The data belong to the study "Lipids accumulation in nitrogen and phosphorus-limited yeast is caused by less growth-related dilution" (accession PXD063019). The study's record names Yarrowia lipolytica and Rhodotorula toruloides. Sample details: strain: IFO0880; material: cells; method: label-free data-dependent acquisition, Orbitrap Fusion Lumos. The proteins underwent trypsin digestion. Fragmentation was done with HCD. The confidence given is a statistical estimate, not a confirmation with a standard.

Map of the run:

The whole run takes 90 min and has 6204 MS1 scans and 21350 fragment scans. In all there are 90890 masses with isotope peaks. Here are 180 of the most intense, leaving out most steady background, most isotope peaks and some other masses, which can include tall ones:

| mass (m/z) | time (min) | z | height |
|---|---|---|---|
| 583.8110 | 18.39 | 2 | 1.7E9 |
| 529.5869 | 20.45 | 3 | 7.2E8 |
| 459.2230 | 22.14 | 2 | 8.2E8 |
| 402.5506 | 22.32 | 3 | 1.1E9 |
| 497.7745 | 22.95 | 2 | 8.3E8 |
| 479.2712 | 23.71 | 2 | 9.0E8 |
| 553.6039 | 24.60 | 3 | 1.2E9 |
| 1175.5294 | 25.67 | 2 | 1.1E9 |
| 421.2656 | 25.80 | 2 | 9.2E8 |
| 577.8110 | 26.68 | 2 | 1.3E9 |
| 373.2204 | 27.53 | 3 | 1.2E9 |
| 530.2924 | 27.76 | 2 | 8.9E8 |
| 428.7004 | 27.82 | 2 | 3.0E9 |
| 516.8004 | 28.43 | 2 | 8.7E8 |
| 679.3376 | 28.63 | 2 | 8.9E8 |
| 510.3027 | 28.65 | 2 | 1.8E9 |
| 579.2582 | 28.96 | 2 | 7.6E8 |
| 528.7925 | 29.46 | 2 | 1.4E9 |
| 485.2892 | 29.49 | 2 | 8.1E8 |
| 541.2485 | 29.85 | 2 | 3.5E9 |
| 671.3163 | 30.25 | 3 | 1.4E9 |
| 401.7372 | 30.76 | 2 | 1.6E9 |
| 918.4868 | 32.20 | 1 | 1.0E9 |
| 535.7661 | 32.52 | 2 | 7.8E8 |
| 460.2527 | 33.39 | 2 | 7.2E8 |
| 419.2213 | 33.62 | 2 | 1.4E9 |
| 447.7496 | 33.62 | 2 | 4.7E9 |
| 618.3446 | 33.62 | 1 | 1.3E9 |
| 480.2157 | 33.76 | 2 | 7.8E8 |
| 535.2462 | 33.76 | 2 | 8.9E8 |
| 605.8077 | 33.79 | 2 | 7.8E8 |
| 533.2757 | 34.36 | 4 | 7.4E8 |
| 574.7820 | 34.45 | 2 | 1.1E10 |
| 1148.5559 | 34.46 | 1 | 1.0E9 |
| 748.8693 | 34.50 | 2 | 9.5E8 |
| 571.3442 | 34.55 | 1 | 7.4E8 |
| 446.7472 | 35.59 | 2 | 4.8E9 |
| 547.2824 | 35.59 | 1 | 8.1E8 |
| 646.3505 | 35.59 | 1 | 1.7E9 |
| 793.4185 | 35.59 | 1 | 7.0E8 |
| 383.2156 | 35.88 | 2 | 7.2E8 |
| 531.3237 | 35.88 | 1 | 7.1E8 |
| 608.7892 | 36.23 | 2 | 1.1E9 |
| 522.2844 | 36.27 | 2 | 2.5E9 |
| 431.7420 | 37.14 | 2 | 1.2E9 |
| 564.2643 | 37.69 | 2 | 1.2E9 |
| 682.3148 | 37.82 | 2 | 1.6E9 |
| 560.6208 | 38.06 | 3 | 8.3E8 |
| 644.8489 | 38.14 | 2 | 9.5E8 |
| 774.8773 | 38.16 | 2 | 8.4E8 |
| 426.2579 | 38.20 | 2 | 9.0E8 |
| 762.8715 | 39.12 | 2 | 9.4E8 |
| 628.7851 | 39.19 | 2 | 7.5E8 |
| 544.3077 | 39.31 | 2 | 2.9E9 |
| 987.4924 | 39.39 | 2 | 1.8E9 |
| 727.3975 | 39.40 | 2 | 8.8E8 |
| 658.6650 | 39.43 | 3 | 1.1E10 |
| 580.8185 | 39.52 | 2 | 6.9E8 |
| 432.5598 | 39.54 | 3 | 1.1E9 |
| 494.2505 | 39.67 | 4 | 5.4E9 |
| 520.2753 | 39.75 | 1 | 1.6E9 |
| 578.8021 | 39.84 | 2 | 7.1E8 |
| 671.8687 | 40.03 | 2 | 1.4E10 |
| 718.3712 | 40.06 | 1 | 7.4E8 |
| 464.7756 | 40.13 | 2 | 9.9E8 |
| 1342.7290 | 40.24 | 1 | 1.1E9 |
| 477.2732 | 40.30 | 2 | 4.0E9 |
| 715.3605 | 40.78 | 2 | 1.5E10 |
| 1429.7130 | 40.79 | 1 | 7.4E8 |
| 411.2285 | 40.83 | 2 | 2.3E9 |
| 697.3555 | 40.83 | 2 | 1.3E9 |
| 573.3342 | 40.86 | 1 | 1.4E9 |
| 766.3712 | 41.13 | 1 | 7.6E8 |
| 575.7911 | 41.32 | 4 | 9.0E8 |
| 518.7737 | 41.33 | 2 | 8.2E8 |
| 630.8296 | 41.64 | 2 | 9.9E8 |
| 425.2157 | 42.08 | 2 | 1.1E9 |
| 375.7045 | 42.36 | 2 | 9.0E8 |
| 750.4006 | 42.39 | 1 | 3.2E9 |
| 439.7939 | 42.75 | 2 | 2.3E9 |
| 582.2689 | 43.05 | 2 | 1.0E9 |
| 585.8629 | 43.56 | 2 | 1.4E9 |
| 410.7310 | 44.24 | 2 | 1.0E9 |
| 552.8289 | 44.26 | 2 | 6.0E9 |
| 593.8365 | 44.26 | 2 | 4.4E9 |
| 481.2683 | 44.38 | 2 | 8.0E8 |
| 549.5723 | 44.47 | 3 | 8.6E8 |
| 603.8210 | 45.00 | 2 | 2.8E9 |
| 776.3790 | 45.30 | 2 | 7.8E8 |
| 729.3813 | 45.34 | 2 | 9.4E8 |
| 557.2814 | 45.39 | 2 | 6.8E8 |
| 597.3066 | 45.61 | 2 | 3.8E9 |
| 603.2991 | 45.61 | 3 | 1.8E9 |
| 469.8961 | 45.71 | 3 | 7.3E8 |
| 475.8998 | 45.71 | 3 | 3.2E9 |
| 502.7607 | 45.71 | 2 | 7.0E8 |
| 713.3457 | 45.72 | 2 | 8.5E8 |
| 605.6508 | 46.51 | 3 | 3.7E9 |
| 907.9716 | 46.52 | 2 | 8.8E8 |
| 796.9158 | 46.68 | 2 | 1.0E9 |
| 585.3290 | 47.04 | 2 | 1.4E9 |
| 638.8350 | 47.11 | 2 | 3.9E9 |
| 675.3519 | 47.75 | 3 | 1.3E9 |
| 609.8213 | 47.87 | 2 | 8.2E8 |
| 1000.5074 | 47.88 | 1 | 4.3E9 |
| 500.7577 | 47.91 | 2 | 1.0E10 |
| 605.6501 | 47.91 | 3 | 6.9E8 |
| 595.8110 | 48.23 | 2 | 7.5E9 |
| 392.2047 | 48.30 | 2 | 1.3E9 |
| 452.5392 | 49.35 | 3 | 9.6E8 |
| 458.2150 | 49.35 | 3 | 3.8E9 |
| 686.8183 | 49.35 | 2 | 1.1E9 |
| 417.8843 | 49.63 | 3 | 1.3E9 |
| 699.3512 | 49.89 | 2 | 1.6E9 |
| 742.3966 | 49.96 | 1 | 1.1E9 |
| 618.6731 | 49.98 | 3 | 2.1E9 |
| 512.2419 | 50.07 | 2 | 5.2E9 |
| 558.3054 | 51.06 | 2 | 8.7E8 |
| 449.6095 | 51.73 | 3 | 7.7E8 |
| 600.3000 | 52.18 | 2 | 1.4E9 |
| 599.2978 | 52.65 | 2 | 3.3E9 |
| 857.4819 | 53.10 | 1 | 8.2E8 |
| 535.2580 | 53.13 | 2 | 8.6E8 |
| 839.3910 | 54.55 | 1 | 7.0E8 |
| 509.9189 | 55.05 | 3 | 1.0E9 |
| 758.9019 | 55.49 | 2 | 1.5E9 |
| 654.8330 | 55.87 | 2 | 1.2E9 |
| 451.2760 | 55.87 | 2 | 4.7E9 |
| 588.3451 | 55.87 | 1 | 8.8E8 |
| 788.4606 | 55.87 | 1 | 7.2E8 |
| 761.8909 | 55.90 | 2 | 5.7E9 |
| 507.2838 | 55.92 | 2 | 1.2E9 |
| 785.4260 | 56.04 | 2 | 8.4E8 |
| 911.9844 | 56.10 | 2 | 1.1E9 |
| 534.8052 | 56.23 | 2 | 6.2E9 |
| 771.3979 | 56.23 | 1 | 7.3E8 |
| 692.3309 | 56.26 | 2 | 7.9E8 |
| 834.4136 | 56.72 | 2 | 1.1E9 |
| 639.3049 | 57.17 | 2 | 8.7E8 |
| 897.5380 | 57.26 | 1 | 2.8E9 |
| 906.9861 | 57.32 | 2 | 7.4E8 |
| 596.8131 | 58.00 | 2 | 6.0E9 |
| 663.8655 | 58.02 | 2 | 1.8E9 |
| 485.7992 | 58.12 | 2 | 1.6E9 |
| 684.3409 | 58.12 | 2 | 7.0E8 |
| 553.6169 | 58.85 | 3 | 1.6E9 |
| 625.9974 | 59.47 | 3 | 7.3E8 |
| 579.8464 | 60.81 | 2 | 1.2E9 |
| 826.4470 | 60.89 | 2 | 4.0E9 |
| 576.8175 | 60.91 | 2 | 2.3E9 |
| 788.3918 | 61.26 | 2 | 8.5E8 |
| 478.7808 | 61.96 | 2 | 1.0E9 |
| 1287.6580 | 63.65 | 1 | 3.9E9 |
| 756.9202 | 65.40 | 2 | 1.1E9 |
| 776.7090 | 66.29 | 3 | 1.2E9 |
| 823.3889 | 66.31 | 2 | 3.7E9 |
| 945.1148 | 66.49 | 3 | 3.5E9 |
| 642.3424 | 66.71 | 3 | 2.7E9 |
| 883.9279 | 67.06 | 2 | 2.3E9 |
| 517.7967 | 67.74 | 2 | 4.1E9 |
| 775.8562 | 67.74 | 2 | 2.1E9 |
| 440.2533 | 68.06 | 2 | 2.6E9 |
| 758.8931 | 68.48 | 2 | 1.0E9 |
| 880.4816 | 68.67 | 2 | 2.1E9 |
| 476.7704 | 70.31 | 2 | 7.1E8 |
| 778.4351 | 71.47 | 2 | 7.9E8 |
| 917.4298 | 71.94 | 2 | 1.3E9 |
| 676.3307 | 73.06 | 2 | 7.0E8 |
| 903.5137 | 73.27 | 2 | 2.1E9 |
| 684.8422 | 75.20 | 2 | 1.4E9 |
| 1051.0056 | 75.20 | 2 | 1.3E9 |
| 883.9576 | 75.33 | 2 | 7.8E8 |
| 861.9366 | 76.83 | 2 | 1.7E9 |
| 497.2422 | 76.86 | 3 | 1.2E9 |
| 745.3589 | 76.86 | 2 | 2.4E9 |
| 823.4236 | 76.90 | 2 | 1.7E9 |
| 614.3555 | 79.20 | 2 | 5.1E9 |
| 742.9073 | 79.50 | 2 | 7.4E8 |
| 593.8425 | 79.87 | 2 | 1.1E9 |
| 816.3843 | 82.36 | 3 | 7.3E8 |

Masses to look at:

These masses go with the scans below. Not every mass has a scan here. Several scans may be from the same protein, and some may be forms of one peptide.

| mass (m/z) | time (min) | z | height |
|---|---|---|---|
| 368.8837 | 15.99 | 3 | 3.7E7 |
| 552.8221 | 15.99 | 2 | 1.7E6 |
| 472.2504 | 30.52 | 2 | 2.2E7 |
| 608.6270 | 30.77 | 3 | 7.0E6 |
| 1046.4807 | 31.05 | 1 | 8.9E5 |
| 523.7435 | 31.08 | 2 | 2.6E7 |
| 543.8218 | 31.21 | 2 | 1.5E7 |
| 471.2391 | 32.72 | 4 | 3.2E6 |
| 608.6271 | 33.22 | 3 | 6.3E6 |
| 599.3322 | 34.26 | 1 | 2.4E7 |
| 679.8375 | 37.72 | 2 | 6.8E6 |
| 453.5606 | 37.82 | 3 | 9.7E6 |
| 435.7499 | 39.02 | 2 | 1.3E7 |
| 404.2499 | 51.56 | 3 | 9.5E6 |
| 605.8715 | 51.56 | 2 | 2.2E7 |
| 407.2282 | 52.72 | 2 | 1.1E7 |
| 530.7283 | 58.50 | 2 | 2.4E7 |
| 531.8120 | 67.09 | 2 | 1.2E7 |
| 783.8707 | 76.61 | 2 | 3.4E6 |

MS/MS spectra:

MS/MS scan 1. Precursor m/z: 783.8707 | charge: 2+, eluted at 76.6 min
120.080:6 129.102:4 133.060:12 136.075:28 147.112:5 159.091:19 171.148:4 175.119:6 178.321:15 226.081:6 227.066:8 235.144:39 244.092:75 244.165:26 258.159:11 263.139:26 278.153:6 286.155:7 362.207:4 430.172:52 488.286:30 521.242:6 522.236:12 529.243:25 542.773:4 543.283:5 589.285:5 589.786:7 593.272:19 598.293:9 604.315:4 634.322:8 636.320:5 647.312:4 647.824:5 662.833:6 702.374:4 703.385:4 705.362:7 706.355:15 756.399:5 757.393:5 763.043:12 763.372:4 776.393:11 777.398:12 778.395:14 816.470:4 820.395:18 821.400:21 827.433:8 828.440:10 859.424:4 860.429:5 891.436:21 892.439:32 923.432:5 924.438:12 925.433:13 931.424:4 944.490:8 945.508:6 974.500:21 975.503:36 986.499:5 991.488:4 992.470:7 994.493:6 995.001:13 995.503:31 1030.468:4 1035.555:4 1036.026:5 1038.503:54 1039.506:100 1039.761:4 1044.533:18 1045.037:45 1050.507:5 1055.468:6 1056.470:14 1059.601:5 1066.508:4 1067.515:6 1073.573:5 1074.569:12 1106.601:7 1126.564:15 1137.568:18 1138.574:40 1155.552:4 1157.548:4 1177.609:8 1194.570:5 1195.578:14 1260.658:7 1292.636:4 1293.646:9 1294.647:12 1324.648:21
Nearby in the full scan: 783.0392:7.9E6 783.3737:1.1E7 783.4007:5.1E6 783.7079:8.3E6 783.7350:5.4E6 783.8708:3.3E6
Peptide candidates:
1) DQWVFANIAEM[Oxidation]AR	secure
Interpreted peaks: F immonium at 120.080 | W immonium at 159.091 | y_1 at 175.119 | b_2-H2O at 226.081 | b_2-NH3 at 227.066 | b_2 at 244.092 | b_3 at 430.172 | y_4 at 522.236 | b_4 at 529.243 | y_5 at 593.272 | y_6 at 706.355 | y_7-CH4SO at 756.399 | y_7 at 820.395 | y_8-CH4SO at 827.433 | y_8 at 891.436 | y_9-CH4SO at 974.500 | y_9 at 1038.503 | y_10-CH4SO at 1073.573 | y_10 at 1137.568
Further peaks fit a co-eluting peptide: LGNLLHSDDTQVMM[Oxidation]AALNEMK (3+, m/z 783.04): y_1 at 147.112 | y_2 at 278.153 | y_4 at 521.242 | y_5 at 634.322 | y_6 at 705.362 | y_7 at 776.393 | y_8 at 923.432 | b_11 at 1194.570 | b_12 at 1293.646

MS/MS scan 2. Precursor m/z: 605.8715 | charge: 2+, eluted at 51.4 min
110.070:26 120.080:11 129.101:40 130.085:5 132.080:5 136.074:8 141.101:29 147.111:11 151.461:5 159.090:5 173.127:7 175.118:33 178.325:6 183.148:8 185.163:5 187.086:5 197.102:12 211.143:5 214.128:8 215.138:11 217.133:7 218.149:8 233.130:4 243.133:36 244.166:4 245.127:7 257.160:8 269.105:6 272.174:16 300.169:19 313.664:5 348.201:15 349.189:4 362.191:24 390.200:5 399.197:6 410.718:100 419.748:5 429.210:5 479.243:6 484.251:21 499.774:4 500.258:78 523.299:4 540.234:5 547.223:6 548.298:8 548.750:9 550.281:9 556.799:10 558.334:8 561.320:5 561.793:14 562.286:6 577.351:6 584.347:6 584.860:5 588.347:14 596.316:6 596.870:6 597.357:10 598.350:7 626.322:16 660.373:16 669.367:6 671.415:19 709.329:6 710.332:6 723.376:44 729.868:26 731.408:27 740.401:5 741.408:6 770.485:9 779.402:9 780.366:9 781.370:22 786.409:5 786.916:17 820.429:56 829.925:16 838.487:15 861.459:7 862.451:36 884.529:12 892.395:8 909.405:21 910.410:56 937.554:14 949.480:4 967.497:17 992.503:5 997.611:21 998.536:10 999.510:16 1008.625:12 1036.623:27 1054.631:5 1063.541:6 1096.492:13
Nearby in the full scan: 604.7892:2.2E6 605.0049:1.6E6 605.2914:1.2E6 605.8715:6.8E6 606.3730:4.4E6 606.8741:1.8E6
Peptide candidates:
1) GRLNVLANVVR	secure
Interpreted peaks: y_1 at 175.118 | b_2-NH3 at 197.102 | b_2 at 214.128 | y_2-NH3 at 257.160 | b_8^2 at 419.748 | b_5-NH3 at 523.299 | y_5 at 558.334 | prec-H2O^2 at 596.870 | prec-NH3^2 at 597.357 | y_6 at 671.415 | y_7 at 770.485 | b_8 at 838.487 | y_8 at 884.529 | b_9 at 937.554 | y_9 at 997.611 | a_10 at 1008.625 | b_10 at 1036.623

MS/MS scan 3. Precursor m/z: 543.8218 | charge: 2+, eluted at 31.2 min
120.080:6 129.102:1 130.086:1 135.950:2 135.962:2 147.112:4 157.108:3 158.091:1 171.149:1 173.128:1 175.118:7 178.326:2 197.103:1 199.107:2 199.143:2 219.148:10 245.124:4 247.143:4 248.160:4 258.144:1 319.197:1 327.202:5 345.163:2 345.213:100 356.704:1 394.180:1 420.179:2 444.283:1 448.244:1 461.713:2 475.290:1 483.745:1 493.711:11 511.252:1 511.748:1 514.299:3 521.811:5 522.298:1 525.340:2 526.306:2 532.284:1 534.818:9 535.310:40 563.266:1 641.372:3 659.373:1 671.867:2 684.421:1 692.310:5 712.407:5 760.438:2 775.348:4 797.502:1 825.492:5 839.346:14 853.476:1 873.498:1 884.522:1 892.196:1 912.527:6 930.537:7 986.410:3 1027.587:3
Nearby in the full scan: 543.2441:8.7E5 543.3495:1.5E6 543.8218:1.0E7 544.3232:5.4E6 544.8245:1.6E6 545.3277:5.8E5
Peptide candidates:
1) RGLTNVAISR	secure
Interpreted peaks: y_1-H2O at 157.108 | y_1-NH3 at 158.091 | y_1 at 175.118 | b_2-NH3 at 197.103 | y_2-NH3 at 245.124 | b_7^2 at 356.704 | prec-H2O^2 at 534.818 | prec-NH3^2 at 535.310 | b_6 at 641.372 | y_6 at 659.373 | b_7 at 712.407 | y_7 at 760.438 | a_8 at 797.502 | b_8 at 825.492 | b_9 at 912.527 | y_9 at 930.537
Further peaks fit a co-eluting peptide: VFM[Oxidation]EDEATK (2+, m/z 543.24): y_1 at 147.112 | b_2 at 247.143 | y_2 at 248.160 | y_3 at 319.197 | b_3 at 394.180 | y_5 at 563.266 | y_6 at 692.310 | y_7 at 839.346 | y_8 at 986.410

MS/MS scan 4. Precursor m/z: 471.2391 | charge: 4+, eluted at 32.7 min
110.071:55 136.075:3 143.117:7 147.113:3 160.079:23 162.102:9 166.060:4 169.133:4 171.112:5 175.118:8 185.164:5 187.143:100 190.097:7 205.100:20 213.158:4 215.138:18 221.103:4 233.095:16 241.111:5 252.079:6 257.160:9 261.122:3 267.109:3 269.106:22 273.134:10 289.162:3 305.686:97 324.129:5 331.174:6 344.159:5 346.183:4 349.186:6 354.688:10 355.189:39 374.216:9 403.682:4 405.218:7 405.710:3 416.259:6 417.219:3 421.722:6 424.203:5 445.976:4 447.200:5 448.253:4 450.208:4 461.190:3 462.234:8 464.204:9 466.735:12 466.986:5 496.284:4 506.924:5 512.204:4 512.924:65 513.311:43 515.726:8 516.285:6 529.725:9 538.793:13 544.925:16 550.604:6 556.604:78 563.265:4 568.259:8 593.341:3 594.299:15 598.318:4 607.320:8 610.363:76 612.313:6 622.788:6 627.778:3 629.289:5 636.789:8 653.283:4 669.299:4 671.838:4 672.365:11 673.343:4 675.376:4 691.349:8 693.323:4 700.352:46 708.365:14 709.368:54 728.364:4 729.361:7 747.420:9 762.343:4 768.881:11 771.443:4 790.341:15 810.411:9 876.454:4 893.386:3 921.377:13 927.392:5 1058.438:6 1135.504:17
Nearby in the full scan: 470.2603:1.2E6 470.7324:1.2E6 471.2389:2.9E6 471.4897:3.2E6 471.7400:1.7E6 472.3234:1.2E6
Peptide candidates:
1) TLMHGEHSLEHPPLQR	secure
Interpreted peaks: H immonium at 110.071 | y_1 at 175.118 | a_2 at 187.143 | b_2 at 215.138 | internal MH-CO at 241.111 | y_4^2 at 257.160 | internal EH at 267.109 | internal MH at 269.106 | y_5^2 at 305.686 | internal HGE at 324.129 | y_6^2 at 374.216 | b_7^2 at 403.682 | y_10^3 at 405.218 | y_3 at 416.259 | y_15^4 at 445.976 | b_8^2 at 447.200 | internal HGEH at 461.190 | prec-H2O^4 at 466.735 | prec-NH3^4 at 466.986 | y_4-NH3 at 496.284 | y_13^3 at 512.924 | y_4 at 513.311 | y_9^2 at 538.793 | y_14^3 at 556.604 | b_10^2 at 568.259 | y_5-NH3 at 593.341 | y_15^3 at 594.299 | y_10-H2O^2 at 598.318 | y_10^2 at 607.320 | y_5 at 610.363 | b_11-H2O^2 at 627.778 | b_11^2 at 636.789 | b_6 at 669.299 | y_11^2 at 671.838 | y_12-H2O^2 at 691.349 | y_12^2 at 700.352 | y_6 at 747.420 | y_13^2 at 768.881 | y_7 at 876.454 | b_8 at 893.386 | b_10 at 1135.504

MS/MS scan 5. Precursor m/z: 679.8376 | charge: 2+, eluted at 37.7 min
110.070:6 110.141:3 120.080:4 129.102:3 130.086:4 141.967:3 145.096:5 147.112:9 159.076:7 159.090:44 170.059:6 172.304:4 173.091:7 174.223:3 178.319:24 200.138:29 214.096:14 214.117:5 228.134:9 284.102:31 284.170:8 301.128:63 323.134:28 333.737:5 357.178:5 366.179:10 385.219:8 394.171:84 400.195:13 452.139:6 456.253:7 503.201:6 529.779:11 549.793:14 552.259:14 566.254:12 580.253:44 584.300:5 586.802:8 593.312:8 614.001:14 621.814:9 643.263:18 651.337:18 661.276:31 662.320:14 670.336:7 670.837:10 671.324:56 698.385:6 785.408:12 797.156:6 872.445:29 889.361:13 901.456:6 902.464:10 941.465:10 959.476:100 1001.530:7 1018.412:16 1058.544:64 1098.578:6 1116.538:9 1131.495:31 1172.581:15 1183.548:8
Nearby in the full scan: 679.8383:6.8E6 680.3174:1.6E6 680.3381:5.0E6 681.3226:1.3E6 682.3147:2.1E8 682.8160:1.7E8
Peptide candidates:
1) WNVSSSELATHK	secure
Interpreted peaks: H immonium at 110.070 | y_1-H2O at 129.102 | y_1-NH3 at 130.086 | internal AT-CO at 145.096 | y_1 at 147.112 | W immonium at 159.090 | internal AT at 173.091 | internal NV at 214.117 | b_2-NH3 at 284.102 | y_2 at 284.170 | b_2 at 301.128 | y_3 at 385.219 | b_3 at 400.195 | y_4 at 456.253 | y_10^2 at 529.779 | y_11^2 at 586.802 | prec-H2O^2 at 670.837 | prec-NH3^2 at 671.324 | y_6 at 698.385 | y_7 at 785.408 | y_8 at 872.445 | y_9-H2O at 941.465 | y_9 at 959.476 | y_10 at 1058.544 | y_11 at 1172.581

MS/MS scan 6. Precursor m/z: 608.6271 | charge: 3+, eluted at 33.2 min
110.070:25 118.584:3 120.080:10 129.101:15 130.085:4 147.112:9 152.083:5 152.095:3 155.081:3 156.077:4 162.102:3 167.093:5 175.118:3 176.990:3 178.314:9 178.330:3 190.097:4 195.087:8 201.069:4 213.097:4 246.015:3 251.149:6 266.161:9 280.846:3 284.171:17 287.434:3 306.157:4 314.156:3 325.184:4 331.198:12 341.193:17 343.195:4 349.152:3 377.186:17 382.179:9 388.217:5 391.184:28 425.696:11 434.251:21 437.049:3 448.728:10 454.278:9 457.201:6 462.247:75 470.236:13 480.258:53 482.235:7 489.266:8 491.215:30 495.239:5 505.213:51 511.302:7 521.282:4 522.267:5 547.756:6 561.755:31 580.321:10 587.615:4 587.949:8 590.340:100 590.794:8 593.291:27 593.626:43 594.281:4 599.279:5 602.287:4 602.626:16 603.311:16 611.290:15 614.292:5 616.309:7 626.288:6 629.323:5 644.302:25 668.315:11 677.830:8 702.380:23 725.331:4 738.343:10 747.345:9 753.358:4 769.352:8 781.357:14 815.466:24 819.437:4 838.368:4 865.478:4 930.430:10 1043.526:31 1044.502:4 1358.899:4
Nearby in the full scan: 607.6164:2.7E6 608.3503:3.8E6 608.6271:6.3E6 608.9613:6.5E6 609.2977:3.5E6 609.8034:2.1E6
Peptide candidates:
1) RPTDSSHC[Nethylmaleimide]LVNTGPSK	secure
Interpreted peaks: H immonium at 110.070 | y_1-H2O at 129.101 | y_1-NH3 at 130.085 | y_1 at 147.112 | y_3 at 331.198 | b_7-H2O^2 at 382.179 | y_4 at 388.217 | b_7^2 at 391.184 | b_4 at 470.236 | y_5 at 489.266 | b_8^2 at 505.213 | y_9^2 at 522.267 | b_9^2 at 561.755 | y_10^2 at 590.794 | b_10-H2O^2 at 602.287 | prec-H2O^3 at 602.626 | y_6 at 603.311 | b_10^2 at 611.290 | a_6 at 616.309 | b_6-H2O at 626.288 | b_6 at 644.302 | b_11^2 at 668.315 | y_12^2 at 677.830 | y_7 at 702.380 | b_13-H2O^2 at 738.343 | b_13^2 at 747.345 | b_7 at 781.357 | y_8 at 815.466 | y_9 at 1043.526

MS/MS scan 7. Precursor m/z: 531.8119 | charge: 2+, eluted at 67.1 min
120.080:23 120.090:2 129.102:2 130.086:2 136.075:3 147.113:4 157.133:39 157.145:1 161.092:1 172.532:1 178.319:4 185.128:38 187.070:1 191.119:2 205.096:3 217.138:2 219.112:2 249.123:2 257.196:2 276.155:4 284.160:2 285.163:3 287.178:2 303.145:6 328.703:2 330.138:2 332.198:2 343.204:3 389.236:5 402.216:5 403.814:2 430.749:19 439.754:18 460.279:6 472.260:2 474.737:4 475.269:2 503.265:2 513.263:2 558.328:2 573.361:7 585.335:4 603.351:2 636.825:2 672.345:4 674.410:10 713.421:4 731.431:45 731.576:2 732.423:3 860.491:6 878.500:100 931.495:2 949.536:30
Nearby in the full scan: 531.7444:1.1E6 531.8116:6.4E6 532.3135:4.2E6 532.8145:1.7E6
Peptide candidates:
1) LAFGTLALEK	secure
Interpreted peaks: F immonium at 120.080 | y_1-H2O at 129.102 | y_1-NH3 at 130.086 | y_1 at 147.113 | a_2 at 157.133 | b_2 at 185.128 | internal AF-CO at 191.119 | internal FG at 205.096 | internal AF at 219.112 | y_2 at 276.155 | y_6-H2O^2 at 328.703 | b_3 at 332.198 | y_3 at 389.236 | y_8-H2O^2 at 430.749 | y_8^2 at 439.754 | y_4 at 460.279 | b_5-H2O at 472.260 | y_9^2 at 475.269 | y_5 at 573.361 | b_6-H2O at 585.335 | b_6 at 603.351 | y_6 at 674.410 | y_7-H2O at 713.421 | y_7 at 731.431 | y_8-H2O at 860.491 | y_8 at 878.500 | y_9 at 949.536

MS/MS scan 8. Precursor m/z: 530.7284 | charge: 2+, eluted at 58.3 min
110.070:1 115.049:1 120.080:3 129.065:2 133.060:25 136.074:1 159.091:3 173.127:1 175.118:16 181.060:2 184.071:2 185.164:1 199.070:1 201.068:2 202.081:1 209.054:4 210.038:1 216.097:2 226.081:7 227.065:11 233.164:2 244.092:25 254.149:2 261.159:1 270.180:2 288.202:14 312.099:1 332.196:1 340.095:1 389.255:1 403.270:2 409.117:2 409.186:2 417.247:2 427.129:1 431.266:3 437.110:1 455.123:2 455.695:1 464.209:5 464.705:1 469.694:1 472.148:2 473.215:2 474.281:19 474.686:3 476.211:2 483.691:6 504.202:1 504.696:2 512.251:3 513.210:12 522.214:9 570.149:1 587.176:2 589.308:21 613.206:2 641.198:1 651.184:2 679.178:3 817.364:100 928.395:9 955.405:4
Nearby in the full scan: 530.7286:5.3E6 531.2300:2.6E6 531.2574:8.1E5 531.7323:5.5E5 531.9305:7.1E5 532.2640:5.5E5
Peptide candidates:
1) DQC[Nethylmaleimide]DWIR	secure
Interpreted peaks: W immonium at 159.091 | y_1 at 175.118 | a_2 at 216.097 | b_2-H2O at 226.081 | b_2-NH3 at 227.065 | b_2 at 244.092 | y_2 at 288.202 | y_5^2 at 409.186 | b_3-NH3 at 455.123 | y_6-H2O^2 at 464.209 | y_6-NH3^2 at 464.705 | b_3 at 472.148 | y_6^2 at 473.215 | y_3 at 474.281 | prec-NH3^2 at 522.214 | b_4-NH3 at 570.149 | b_4 at 587.176 | y_4 at 589.308 | y_5 at 817.364 | y_6-NH3 at 928.395

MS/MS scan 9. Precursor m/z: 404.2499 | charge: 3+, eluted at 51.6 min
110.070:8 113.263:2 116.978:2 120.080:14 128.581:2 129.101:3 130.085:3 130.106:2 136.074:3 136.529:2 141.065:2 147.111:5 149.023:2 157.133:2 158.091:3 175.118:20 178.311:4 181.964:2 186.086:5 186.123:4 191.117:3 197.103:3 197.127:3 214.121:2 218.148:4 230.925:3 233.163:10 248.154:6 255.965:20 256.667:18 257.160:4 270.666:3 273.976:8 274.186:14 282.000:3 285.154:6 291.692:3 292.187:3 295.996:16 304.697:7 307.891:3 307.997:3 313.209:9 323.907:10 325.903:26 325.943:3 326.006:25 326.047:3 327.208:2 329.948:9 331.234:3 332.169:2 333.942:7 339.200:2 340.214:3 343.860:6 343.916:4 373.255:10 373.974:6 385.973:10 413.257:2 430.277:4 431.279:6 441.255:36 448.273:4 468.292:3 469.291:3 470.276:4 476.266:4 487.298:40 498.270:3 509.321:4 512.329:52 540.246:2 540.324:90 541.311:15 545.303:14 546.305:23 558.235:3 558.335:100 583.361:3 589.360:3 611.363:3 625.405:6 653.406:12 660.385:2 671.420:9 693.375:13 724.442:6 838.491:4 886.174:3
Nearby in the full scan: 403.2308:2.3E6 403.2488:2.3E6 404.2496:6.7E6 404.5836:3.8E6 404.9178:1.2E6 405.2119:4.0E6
The same neutral mass as scan 2, in a different charge state and at about the same time. The peaks in common include scan 2's b_8, y_1, y_5 and y_6.
Peptide candidates:
1) GRLNVLANVVR	secure
Interpreted peaks: y_1-NH3 at 158.091 | y_1 at 175.118 | internal AN at 186.086 | b_2-NH3 at 197.103 | y_2-NH3 at 257.160 | b_5^2 at 270.666 | y_2 at 274.186 | internal ANV at 285.154 | b_3 at 327.208 | y_3 at 373.255 | a_4 at 413.257 | b_4 at 441.255 | y_4-NH3 at 470.276 | y_4 at 487.298 | a_5 at 512.329 | b_5 at 540.324 | y_5-NH3 at 541.311 | y_5 at 558.335 | b_6 at 653.406 | y_6 at 671.420 | b_7 at 724.442 | b_8 at 838.491

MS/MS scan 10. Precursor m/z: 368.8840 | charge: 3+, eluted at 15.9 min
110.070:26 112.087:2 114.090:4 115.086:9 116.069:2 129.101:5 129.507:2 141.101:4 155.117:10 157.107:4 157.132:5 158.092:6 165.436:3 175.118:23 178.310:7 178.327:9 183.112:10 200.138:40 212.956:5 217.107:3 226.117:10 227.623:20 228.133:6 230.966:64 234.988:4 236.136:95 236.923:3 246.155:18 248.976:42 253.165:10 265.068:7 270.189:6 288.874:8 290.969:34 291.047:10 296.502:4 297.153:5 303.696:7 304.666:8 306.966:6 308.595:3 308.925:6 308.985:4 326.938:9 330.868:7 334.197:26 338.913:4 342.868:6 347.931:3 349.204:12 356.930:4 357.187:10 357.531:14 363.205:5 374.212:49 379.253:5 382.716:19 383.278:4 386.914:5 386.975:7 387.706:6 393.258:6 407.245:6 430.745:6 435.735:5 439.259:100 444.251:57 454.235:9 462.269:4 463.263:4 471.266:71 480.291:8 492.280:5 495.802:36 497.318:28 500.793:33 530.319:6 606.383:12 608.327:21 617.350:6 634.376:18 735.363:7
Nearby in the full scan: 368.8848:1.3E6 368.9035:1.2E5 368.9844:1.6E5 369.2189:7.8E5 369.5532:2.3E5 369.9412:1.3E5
Peptide candidates:
1) NLLRHPQAR	secure
Interpreted peaks: H immonium at 110.070 | R-NH3 immonium at 112.087 | y_1-H2O at 157.107 | y_1-NH3 at 158.092 | y_1 at 175.118 | a_2 at 200.138 | internal PQ at 226.117 | y_4-NH3^2 at 227.623 | b_2 at 228.133 | y_4^2 at 236.136 | y_2 at 246.155 | internal PQA at 297.153 | y_5^2 at 304.666 | y_8^3 at 330.868 | y_3-NH3 at 357.187 | prec-NH3^3 at 363.205 | y_3 at 374.212 | y_6^2 at 382.716 | internal LLR at 383.278 | y_7-NH3^2 at 430.745 | y_7^2 at 439.259 | y_4-NH3 at 454.235 | y_4 at 471.266 | b_4-NH3 at 480.291 | y_8^2 at 495.802 | b_4 at 497.318 | a_5 at 606.383 | y_5 at 608.327 | b_5-NH3 at 617.350 | b_5 at 634.376

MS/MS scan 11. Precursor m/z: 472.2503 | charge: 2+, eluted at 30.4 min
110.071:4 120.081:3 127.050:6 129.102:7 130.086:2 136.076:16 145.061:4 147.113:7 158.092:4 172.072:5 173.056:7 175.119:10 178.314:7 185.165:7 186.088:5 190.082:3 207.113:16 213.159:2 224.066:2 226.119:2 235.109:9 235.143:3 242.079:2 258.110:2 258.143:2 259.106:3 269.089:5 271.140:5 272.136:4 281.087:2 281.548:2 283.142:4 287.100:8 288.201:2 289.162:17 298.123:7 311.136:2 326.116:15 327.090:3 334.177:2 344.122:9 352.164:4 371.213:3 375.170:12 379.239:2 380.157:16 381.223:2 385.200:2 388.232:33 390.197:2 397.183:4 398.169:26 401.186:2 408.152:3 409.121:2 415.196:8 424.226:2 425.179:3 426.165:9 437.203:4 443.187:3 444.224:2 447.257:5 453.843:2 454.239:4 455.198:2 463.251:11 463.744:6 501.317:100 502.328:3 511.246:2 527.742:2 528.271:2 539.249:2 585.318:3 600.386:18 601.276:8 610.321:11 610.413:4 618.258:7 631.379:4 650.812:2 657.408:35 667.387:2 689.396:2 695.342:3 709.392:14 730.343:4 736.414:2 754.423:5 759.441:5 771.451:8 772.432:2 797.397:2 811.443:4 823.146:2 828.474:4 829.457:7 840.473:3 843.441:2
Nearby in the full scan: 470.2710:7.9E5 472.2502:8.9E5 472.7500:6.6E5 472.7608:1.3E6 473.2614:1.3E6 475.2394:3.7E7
Peptide candidates:
1) N[Deamidated]GNGVLVNR	favoured
2) NGN[Deamidated]GVLVNR	outside chance
The fragments leave the site open.
Interpreted peaks, taking the likeliest candidate: a_2 at 145.061 | y_1-NH3 at 158.092 | internal GN at 172.072 | b_2 at 173.056 | y_1 at 175.119 | internal VL-CO at 185.165 | internal VL at 213.159 | a_3 at 259.106 | b_3-H2O at 269.089 | internal NGV at 271.140 | y_2-NH3 at 272.136 | b_3 at 287.100 | y_2 at 289.162 | b_4 at 344.122 | y_3 at 388.232 | a_5 at 415.196 | b_5-H2O at 425.179 | b_5-NH3 at 426.165 | b_5 at 443.187 | prec-H2O^2 at 463.251 | prec-NH3^2 at 463.744 | y_4 at 501.317 | b_6-NH3 at 539.249 | y_5 at 600.386 | y_6 at 657.408 | y_7-NH3 at 754.423 | y_7 at 771.451 | y_8-NH3 at 811.443 | y_8 at 828.474

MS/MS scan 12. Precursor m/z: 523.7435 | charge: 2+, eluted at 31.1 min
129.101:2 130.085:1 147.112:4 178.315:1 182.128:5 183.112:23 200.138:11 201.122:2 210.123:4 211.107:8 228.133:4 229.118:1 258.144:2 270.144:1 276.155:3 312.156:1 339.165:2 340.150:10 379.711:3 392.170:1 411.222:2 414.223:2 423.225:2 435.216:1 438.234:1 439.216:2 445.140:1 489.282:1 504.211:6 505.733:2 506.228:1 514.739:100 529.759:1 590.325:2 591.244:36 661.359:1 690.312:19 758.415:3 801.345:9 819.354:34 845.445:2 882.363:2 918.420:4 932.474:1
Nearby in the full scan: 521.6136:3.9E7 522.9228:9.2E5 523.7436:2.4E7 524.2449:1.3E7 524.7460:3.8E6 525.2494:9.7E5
Peptide candidates:
1) QVEVSC[Nethylmaleimide]EK	secure
Interpreted peaks: y_1-H2O at 129.101 | y_1-NH3 at 130.085 | y_1 at 147.112 | a_2 at 200.138 | b_2-H2O at 210.123 | b_2-NH3 at 211.107 | b_2 at 228.133 | internal VE at 229.118 | y_2-H2O at 258.144 | y_2 at 276.155 | b_3-H2O at 339.165 | b_3-NH3 at 340.150 | b_4-H2O at 438.234 | b_4-NH3 at 439.216 | internal SC[Nethylmaleimide]E at 445.140 | y_3 at 504.211 | prec-H2O^2 at 514.739 | y_4 at 591.244 | y_5 at 690.312 | y_6-H2O at 801.345 | y_6 at 819.354 | b_7-H2O at 882.363 | y_7 at 918.420
Further peaks fit a co-eluting peptide: LSSPATLNSR (2+, m/z 523.28): b_2 at 201.122 | y_5 at 590.325 | y_6 at 661.359 | y_7 at 758.415 | y_8 at 845.445 | y_9 at 932.474

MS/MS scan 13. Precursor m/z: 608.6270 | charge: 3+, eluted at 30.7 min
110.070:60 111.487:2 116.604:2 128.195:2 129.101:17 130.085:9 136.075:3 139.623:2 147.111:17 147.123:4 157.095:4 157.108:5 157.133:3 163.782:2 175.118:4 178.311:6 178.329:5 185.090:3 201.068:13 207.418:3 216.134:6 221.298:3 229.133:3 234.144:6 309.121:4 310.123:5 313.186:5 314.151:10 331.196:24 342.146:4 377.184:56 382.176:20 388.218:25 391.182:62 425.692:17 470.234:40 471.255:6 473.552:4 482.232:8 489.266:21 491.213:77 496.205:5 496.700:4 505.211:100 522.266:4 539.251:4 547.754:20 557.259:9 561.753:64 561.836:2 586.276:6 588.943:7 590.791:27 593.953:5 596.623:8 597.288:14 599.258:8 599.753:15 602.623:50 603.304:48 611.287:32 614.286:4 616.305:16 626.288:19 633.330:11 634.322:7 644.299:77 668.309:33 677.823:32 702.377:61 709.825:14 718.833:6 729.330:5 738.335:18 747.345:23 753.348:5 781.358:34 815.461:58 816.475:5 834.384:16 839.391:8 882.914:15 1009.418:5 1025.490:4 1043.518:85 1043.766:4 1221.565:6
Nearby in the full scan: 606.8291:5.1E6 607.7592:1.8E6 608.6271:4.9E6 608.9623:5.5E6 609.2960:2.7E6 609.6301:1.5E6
The same precursor as scan 6, but 3 min earlier. Recurring here: scan 6's y_5, y_6, y_7, y_8, y_9, y_9^2, y_10^2 and y_12^2.
Peptide candidates:
1) RPTDSSHC[Nethylmaleimide]LVNTGPSK	secure
Interpreted peaks: H immonium at 110.070 | y_1-H2O at 129.101 | y_1-NH3 at 130.085 | y_1 at 147.111 | y_3-H2O^2 at 157.095 | internal PS at 185.090 | y_2-H2O at 216.134 | y_2 at 234.144 | y_3-H2O at 313.186 | internal C[Nethylmaleimide]L-CO at 314.151 | y_3 at 331.196 | internal C[Nethylmaleimide]L at 342.146 | b_7-H2O^2 at 382.176 | y_4 at 388.218 | b_7^2 at 391.182 | b_4 at 470.234 | y_5-H2O at 471.255 | y_5 at 489.266 | b_8-H2O^2 at 496.205 | b_8-NH3^2 at 496.700 | b_8^2 at 505.211 | y_9^2 at 522.266 | b_5-H2O at 539.251 | b_9^2 at 561.753 | y_6-NH3 at 586.276 | y_10^2 at 590.791 | prec-H2O^3 at 602.623 | y_6 at 603.304 | b_10^2 at 611.287 | a_6 at 616.305 | b_6-H2O at 626.288 | b_6 at 644.299 | b_11^2 at 668.309 | y_12^2 at 677.823 | y_7 at 702.377 | b_12-H2O^2 at 709.825 | b_12^2 at 718.833 | b_13-H2O^2 at 738.335 | b_13^2 at 747.345 | b_7 at 781.358 | y_8 at 815.461 | y_15^2 at 834.384 | b_15^2 at 839.391 | b_8 at 1009.418 | y_9 at 1043.518 | b_10 at 1221.565

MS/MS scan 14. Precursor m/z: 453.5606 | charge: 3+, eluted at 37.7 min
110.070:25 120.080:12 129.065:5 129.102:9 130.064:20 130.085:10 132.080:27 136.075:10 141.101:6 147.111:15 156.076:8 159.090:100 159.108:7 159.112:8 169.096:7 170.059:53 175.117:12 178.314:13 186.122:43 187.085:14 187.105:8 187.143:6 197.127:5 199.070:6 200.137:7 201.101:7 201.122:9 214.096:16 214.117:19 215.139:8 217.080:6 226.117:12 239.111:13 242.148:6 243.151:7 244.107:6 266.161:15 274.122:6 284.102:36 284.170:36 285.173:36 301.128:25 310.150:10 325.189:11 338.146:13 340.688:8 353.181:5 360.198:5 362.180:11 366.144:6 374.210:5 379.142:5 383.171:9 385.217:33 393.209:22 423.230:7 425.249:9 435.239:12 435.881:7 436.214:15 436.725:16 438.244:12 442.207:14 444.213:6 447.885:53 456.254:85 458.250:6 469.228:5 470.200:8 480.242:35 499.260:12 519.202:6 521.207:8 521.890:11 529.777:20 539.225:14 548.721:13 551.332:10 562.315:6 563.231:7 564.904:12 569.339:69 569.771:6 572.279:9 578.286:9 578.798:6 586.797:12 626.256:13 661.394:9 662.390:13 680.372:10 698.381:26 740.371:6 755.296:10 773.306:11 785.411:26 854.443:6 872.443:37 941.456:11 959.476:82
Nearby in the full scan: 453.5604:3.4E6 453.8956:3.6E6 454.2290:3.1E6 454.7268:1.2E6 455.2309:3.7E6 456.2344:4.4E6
Same neutral mass as scan 5, in a different charge state and at about the same time. Shared peaks include that scan's y_3, y_4, y_6, y_7, y_8, y_9, y_10^2 and y_11^2.
Peptide candidates:
1) WNVSSSELATHK	secure
Interpreted peaks: H immonium at 110.070 | y_1-H2O at 129.102 | y_1-NH3 at 130.085 | y_1 at 147.111 | W immonium at 159.090 | internal VS-CO at 159.112 | internal VS-H2O at 169.096 | internal NV-CO at 186.122 | internal VS at 187.105 | internal SE-H2O at 199.070 | internal NV at 214.117 | internal SE at 217.080 | internal TH at 239.111 | y_2-H2O at 266.161 | b_2-NH3 at 284.102 | y_2 at 284.170 | y_5^2 at 285.173 | b_2 at 301.128 | internal ATH at 310.150 | y_6-H2O^2 at 340.688 | b_3-NH3 at 383.171 | y_3 at 385.217 | y_7^2 at 393.209 | y_8^2 at 436.725 | y_4-H2O at 438.244 | prec-NH3^3 at 447.885 | y_4 at 456.254 | b_4-NH3 at 470.200 | y_9^2 at 480.242 | y_10^2 at 529.777 | y_5-H2O at 551.332 | y_5 at 569.339 | y_11-NH3^2 at 578.286 | y_11^2 at 586.797 | y_6-H2O at 680.372 | y_6 at 698.381 | b_7-NH3 at 773.306 | y_7 at 785.411 | y_8 at 872.443 | y_9-H2O at 941.456 | y_9 at 959.476

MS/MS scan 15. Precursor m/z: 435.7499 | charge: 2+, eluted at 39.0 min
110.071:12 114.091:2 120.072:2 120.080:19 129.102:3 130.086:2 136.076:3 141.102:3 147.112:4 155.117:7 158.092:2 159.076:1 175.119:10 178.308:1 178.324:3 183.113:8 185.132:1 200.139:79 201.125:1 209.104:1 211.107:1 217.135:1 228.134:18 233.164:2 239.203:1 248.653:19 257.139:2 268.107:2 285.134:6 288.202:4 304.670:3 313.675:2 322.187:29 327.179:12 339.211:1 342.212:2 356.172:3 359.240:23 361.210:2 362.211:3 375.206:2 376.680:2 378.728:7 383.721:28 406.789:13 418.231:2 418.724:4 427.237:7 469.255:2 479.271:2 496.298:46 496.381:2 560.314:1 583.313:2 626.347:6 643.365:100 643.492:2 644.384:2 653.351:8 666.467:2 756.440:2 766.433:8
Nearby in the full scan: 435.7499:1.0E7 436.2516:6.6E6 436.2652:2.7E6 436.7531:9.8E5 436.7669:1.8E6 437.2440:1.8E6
Peptide candidates:
1) NIFHALR	secure
Interpreted peaks: H immonium at 110.071 | F immonium at 120.080 | y_1-NH3 at 158.092 | y_1 at 175.119 | a_2 at 200.139 | internal HA at 209.104 | b_2-NH3 at 211.107 | b_2 at 228.134 | y_4^2 at 248.653 | internal FH-CO at 257.139 | internal FH at 285.134 | y_2 at 288.202 | y_5-NH3^2 at 313.675 | y_5^2 at 322.187 | y_3-NH3 at 342.212 | internal FHA at 356.172 | y_3 at 359.240 | b_3 at 375.206 | y_6^2 at 378.728 | prec-NH3^2 at 427.237 | internal IFHA at 469.255 | y_4-NH3 at 479.271 | y_4 at 496.298 | y_5 at 643.365

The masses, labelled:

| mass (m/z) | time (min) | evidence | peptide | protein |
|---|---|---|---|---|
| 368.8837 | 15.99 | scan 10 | NLLRHPQAR | 2-oxoglutarate dehydrogenase, mitochondrial (A0A2T0A1L1) |
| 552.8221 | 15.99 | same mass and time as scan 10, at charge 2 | NLLRHPQAR | 2-oxoglutarate dehydrogenase, mitochondrial (A0A2T0A1L1) |
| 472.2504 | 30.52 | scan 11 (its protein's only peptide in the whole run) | N[Deamidated]GNGVLVNR (site uncertain) | DNA repair protein RAD14 (A0A511KFV5) (rests on one peptide) |
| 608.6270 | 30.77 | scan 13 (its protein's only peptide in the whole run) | RPTDSSHC[Nethylmaleimide]LVNTGPSK | a variant or close relative of DNA repair protein RAD14 (A0A511KFV5) (rests on one peptide) |
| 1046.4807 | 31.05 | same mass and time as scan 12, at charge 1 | QVEVSC[Nethylmaleimide]EK | Dolichyl-phosphate-mannose--protein mannosyltransferase (A0A061AIL4) |
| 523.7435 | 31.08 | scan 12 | QVEVSC[Nethylmaleimide]EK | Dolichyl-phosphate-mannose--protein mannosyltransferase (A0A061AIL4) |
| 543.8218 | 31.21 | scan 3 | RGLTNVAISR | 2-oxoglutarate dehydrogenase, mitochondrial (A0A2T0A1L1) |
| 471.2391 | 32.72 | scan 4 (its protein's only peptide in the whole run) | TLMHGEHSLEHPPLQR | Uncharacterized protein (A0A0K3CTU0) (rests on one peptide) |
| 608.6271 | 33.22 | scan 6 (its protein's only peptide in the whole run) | RPTDSSHC[Nethylmaleimide]LVNTGPSK | a variant or close relative of DNA repair protein RAD14 (A0A511KFV5) (rests on one peptide) |
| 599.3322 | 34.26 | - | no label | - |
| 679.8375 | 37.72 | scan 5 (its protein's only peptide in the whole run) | WNVSSSELATHK | Phytoene desaturase (A0A061ALC1) (rests on one peptide) |
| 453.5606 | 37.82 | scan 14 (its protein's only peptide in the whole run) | WNVSSSELATHK | Phytoene desaturase (A0A061ALC1) (rests on one peptide) |
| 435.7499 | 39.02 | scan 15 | NIFHALR | 2-oxoglutarate dehydrogenase, mitochondrial (A0A2T0A1L1) |
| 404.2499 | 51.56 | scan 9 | GRLNVLANVVR | 2-oxoglutarate dehydrogenase, mitochondrial (A0A2T0A1L1) |
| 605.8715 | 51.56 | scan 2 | GRLNVLANVVR | 2-oxoglutarate dehydrogenase, mitochondrial (A0A2T0A1L1) |
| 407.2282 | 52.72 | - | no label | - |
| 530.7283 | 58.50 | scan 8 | DQC[Nethylmaleimide]DWIR | 2-oxoglutarate dehydrogenase, mitochondrial (A0A2T0A1L1) |
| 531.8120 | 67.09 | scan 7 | LAFGTLALEK | 2-oxoglutarate dehydrogenase, mitochondrial (A0A2T0A1L1) |
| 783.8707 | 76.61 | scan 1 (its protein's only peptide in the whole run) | DQWVFANIAEM[Oxidation]AR | SURF1-like protein (A0A061B708) (rests on one peptide) |

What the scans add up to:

- Scans 2, 3, 7, 8, 9, 10 and 15: 6 peptides of 2-oxoglutarate dehydrogenase, mitochondrial (AAT19DRAFT_10007, A0A2T0A1L1). These scans cover residues 215-221, 299-309, 644-653, 818-824, 842-850 and 901-910 of its 1020 residues.
- Scans 6, 11 and 13: 2 peptides of DNA repair protein RAD14 (Rt10032_c07g3259, A0A511KFV5) or of its close relatives.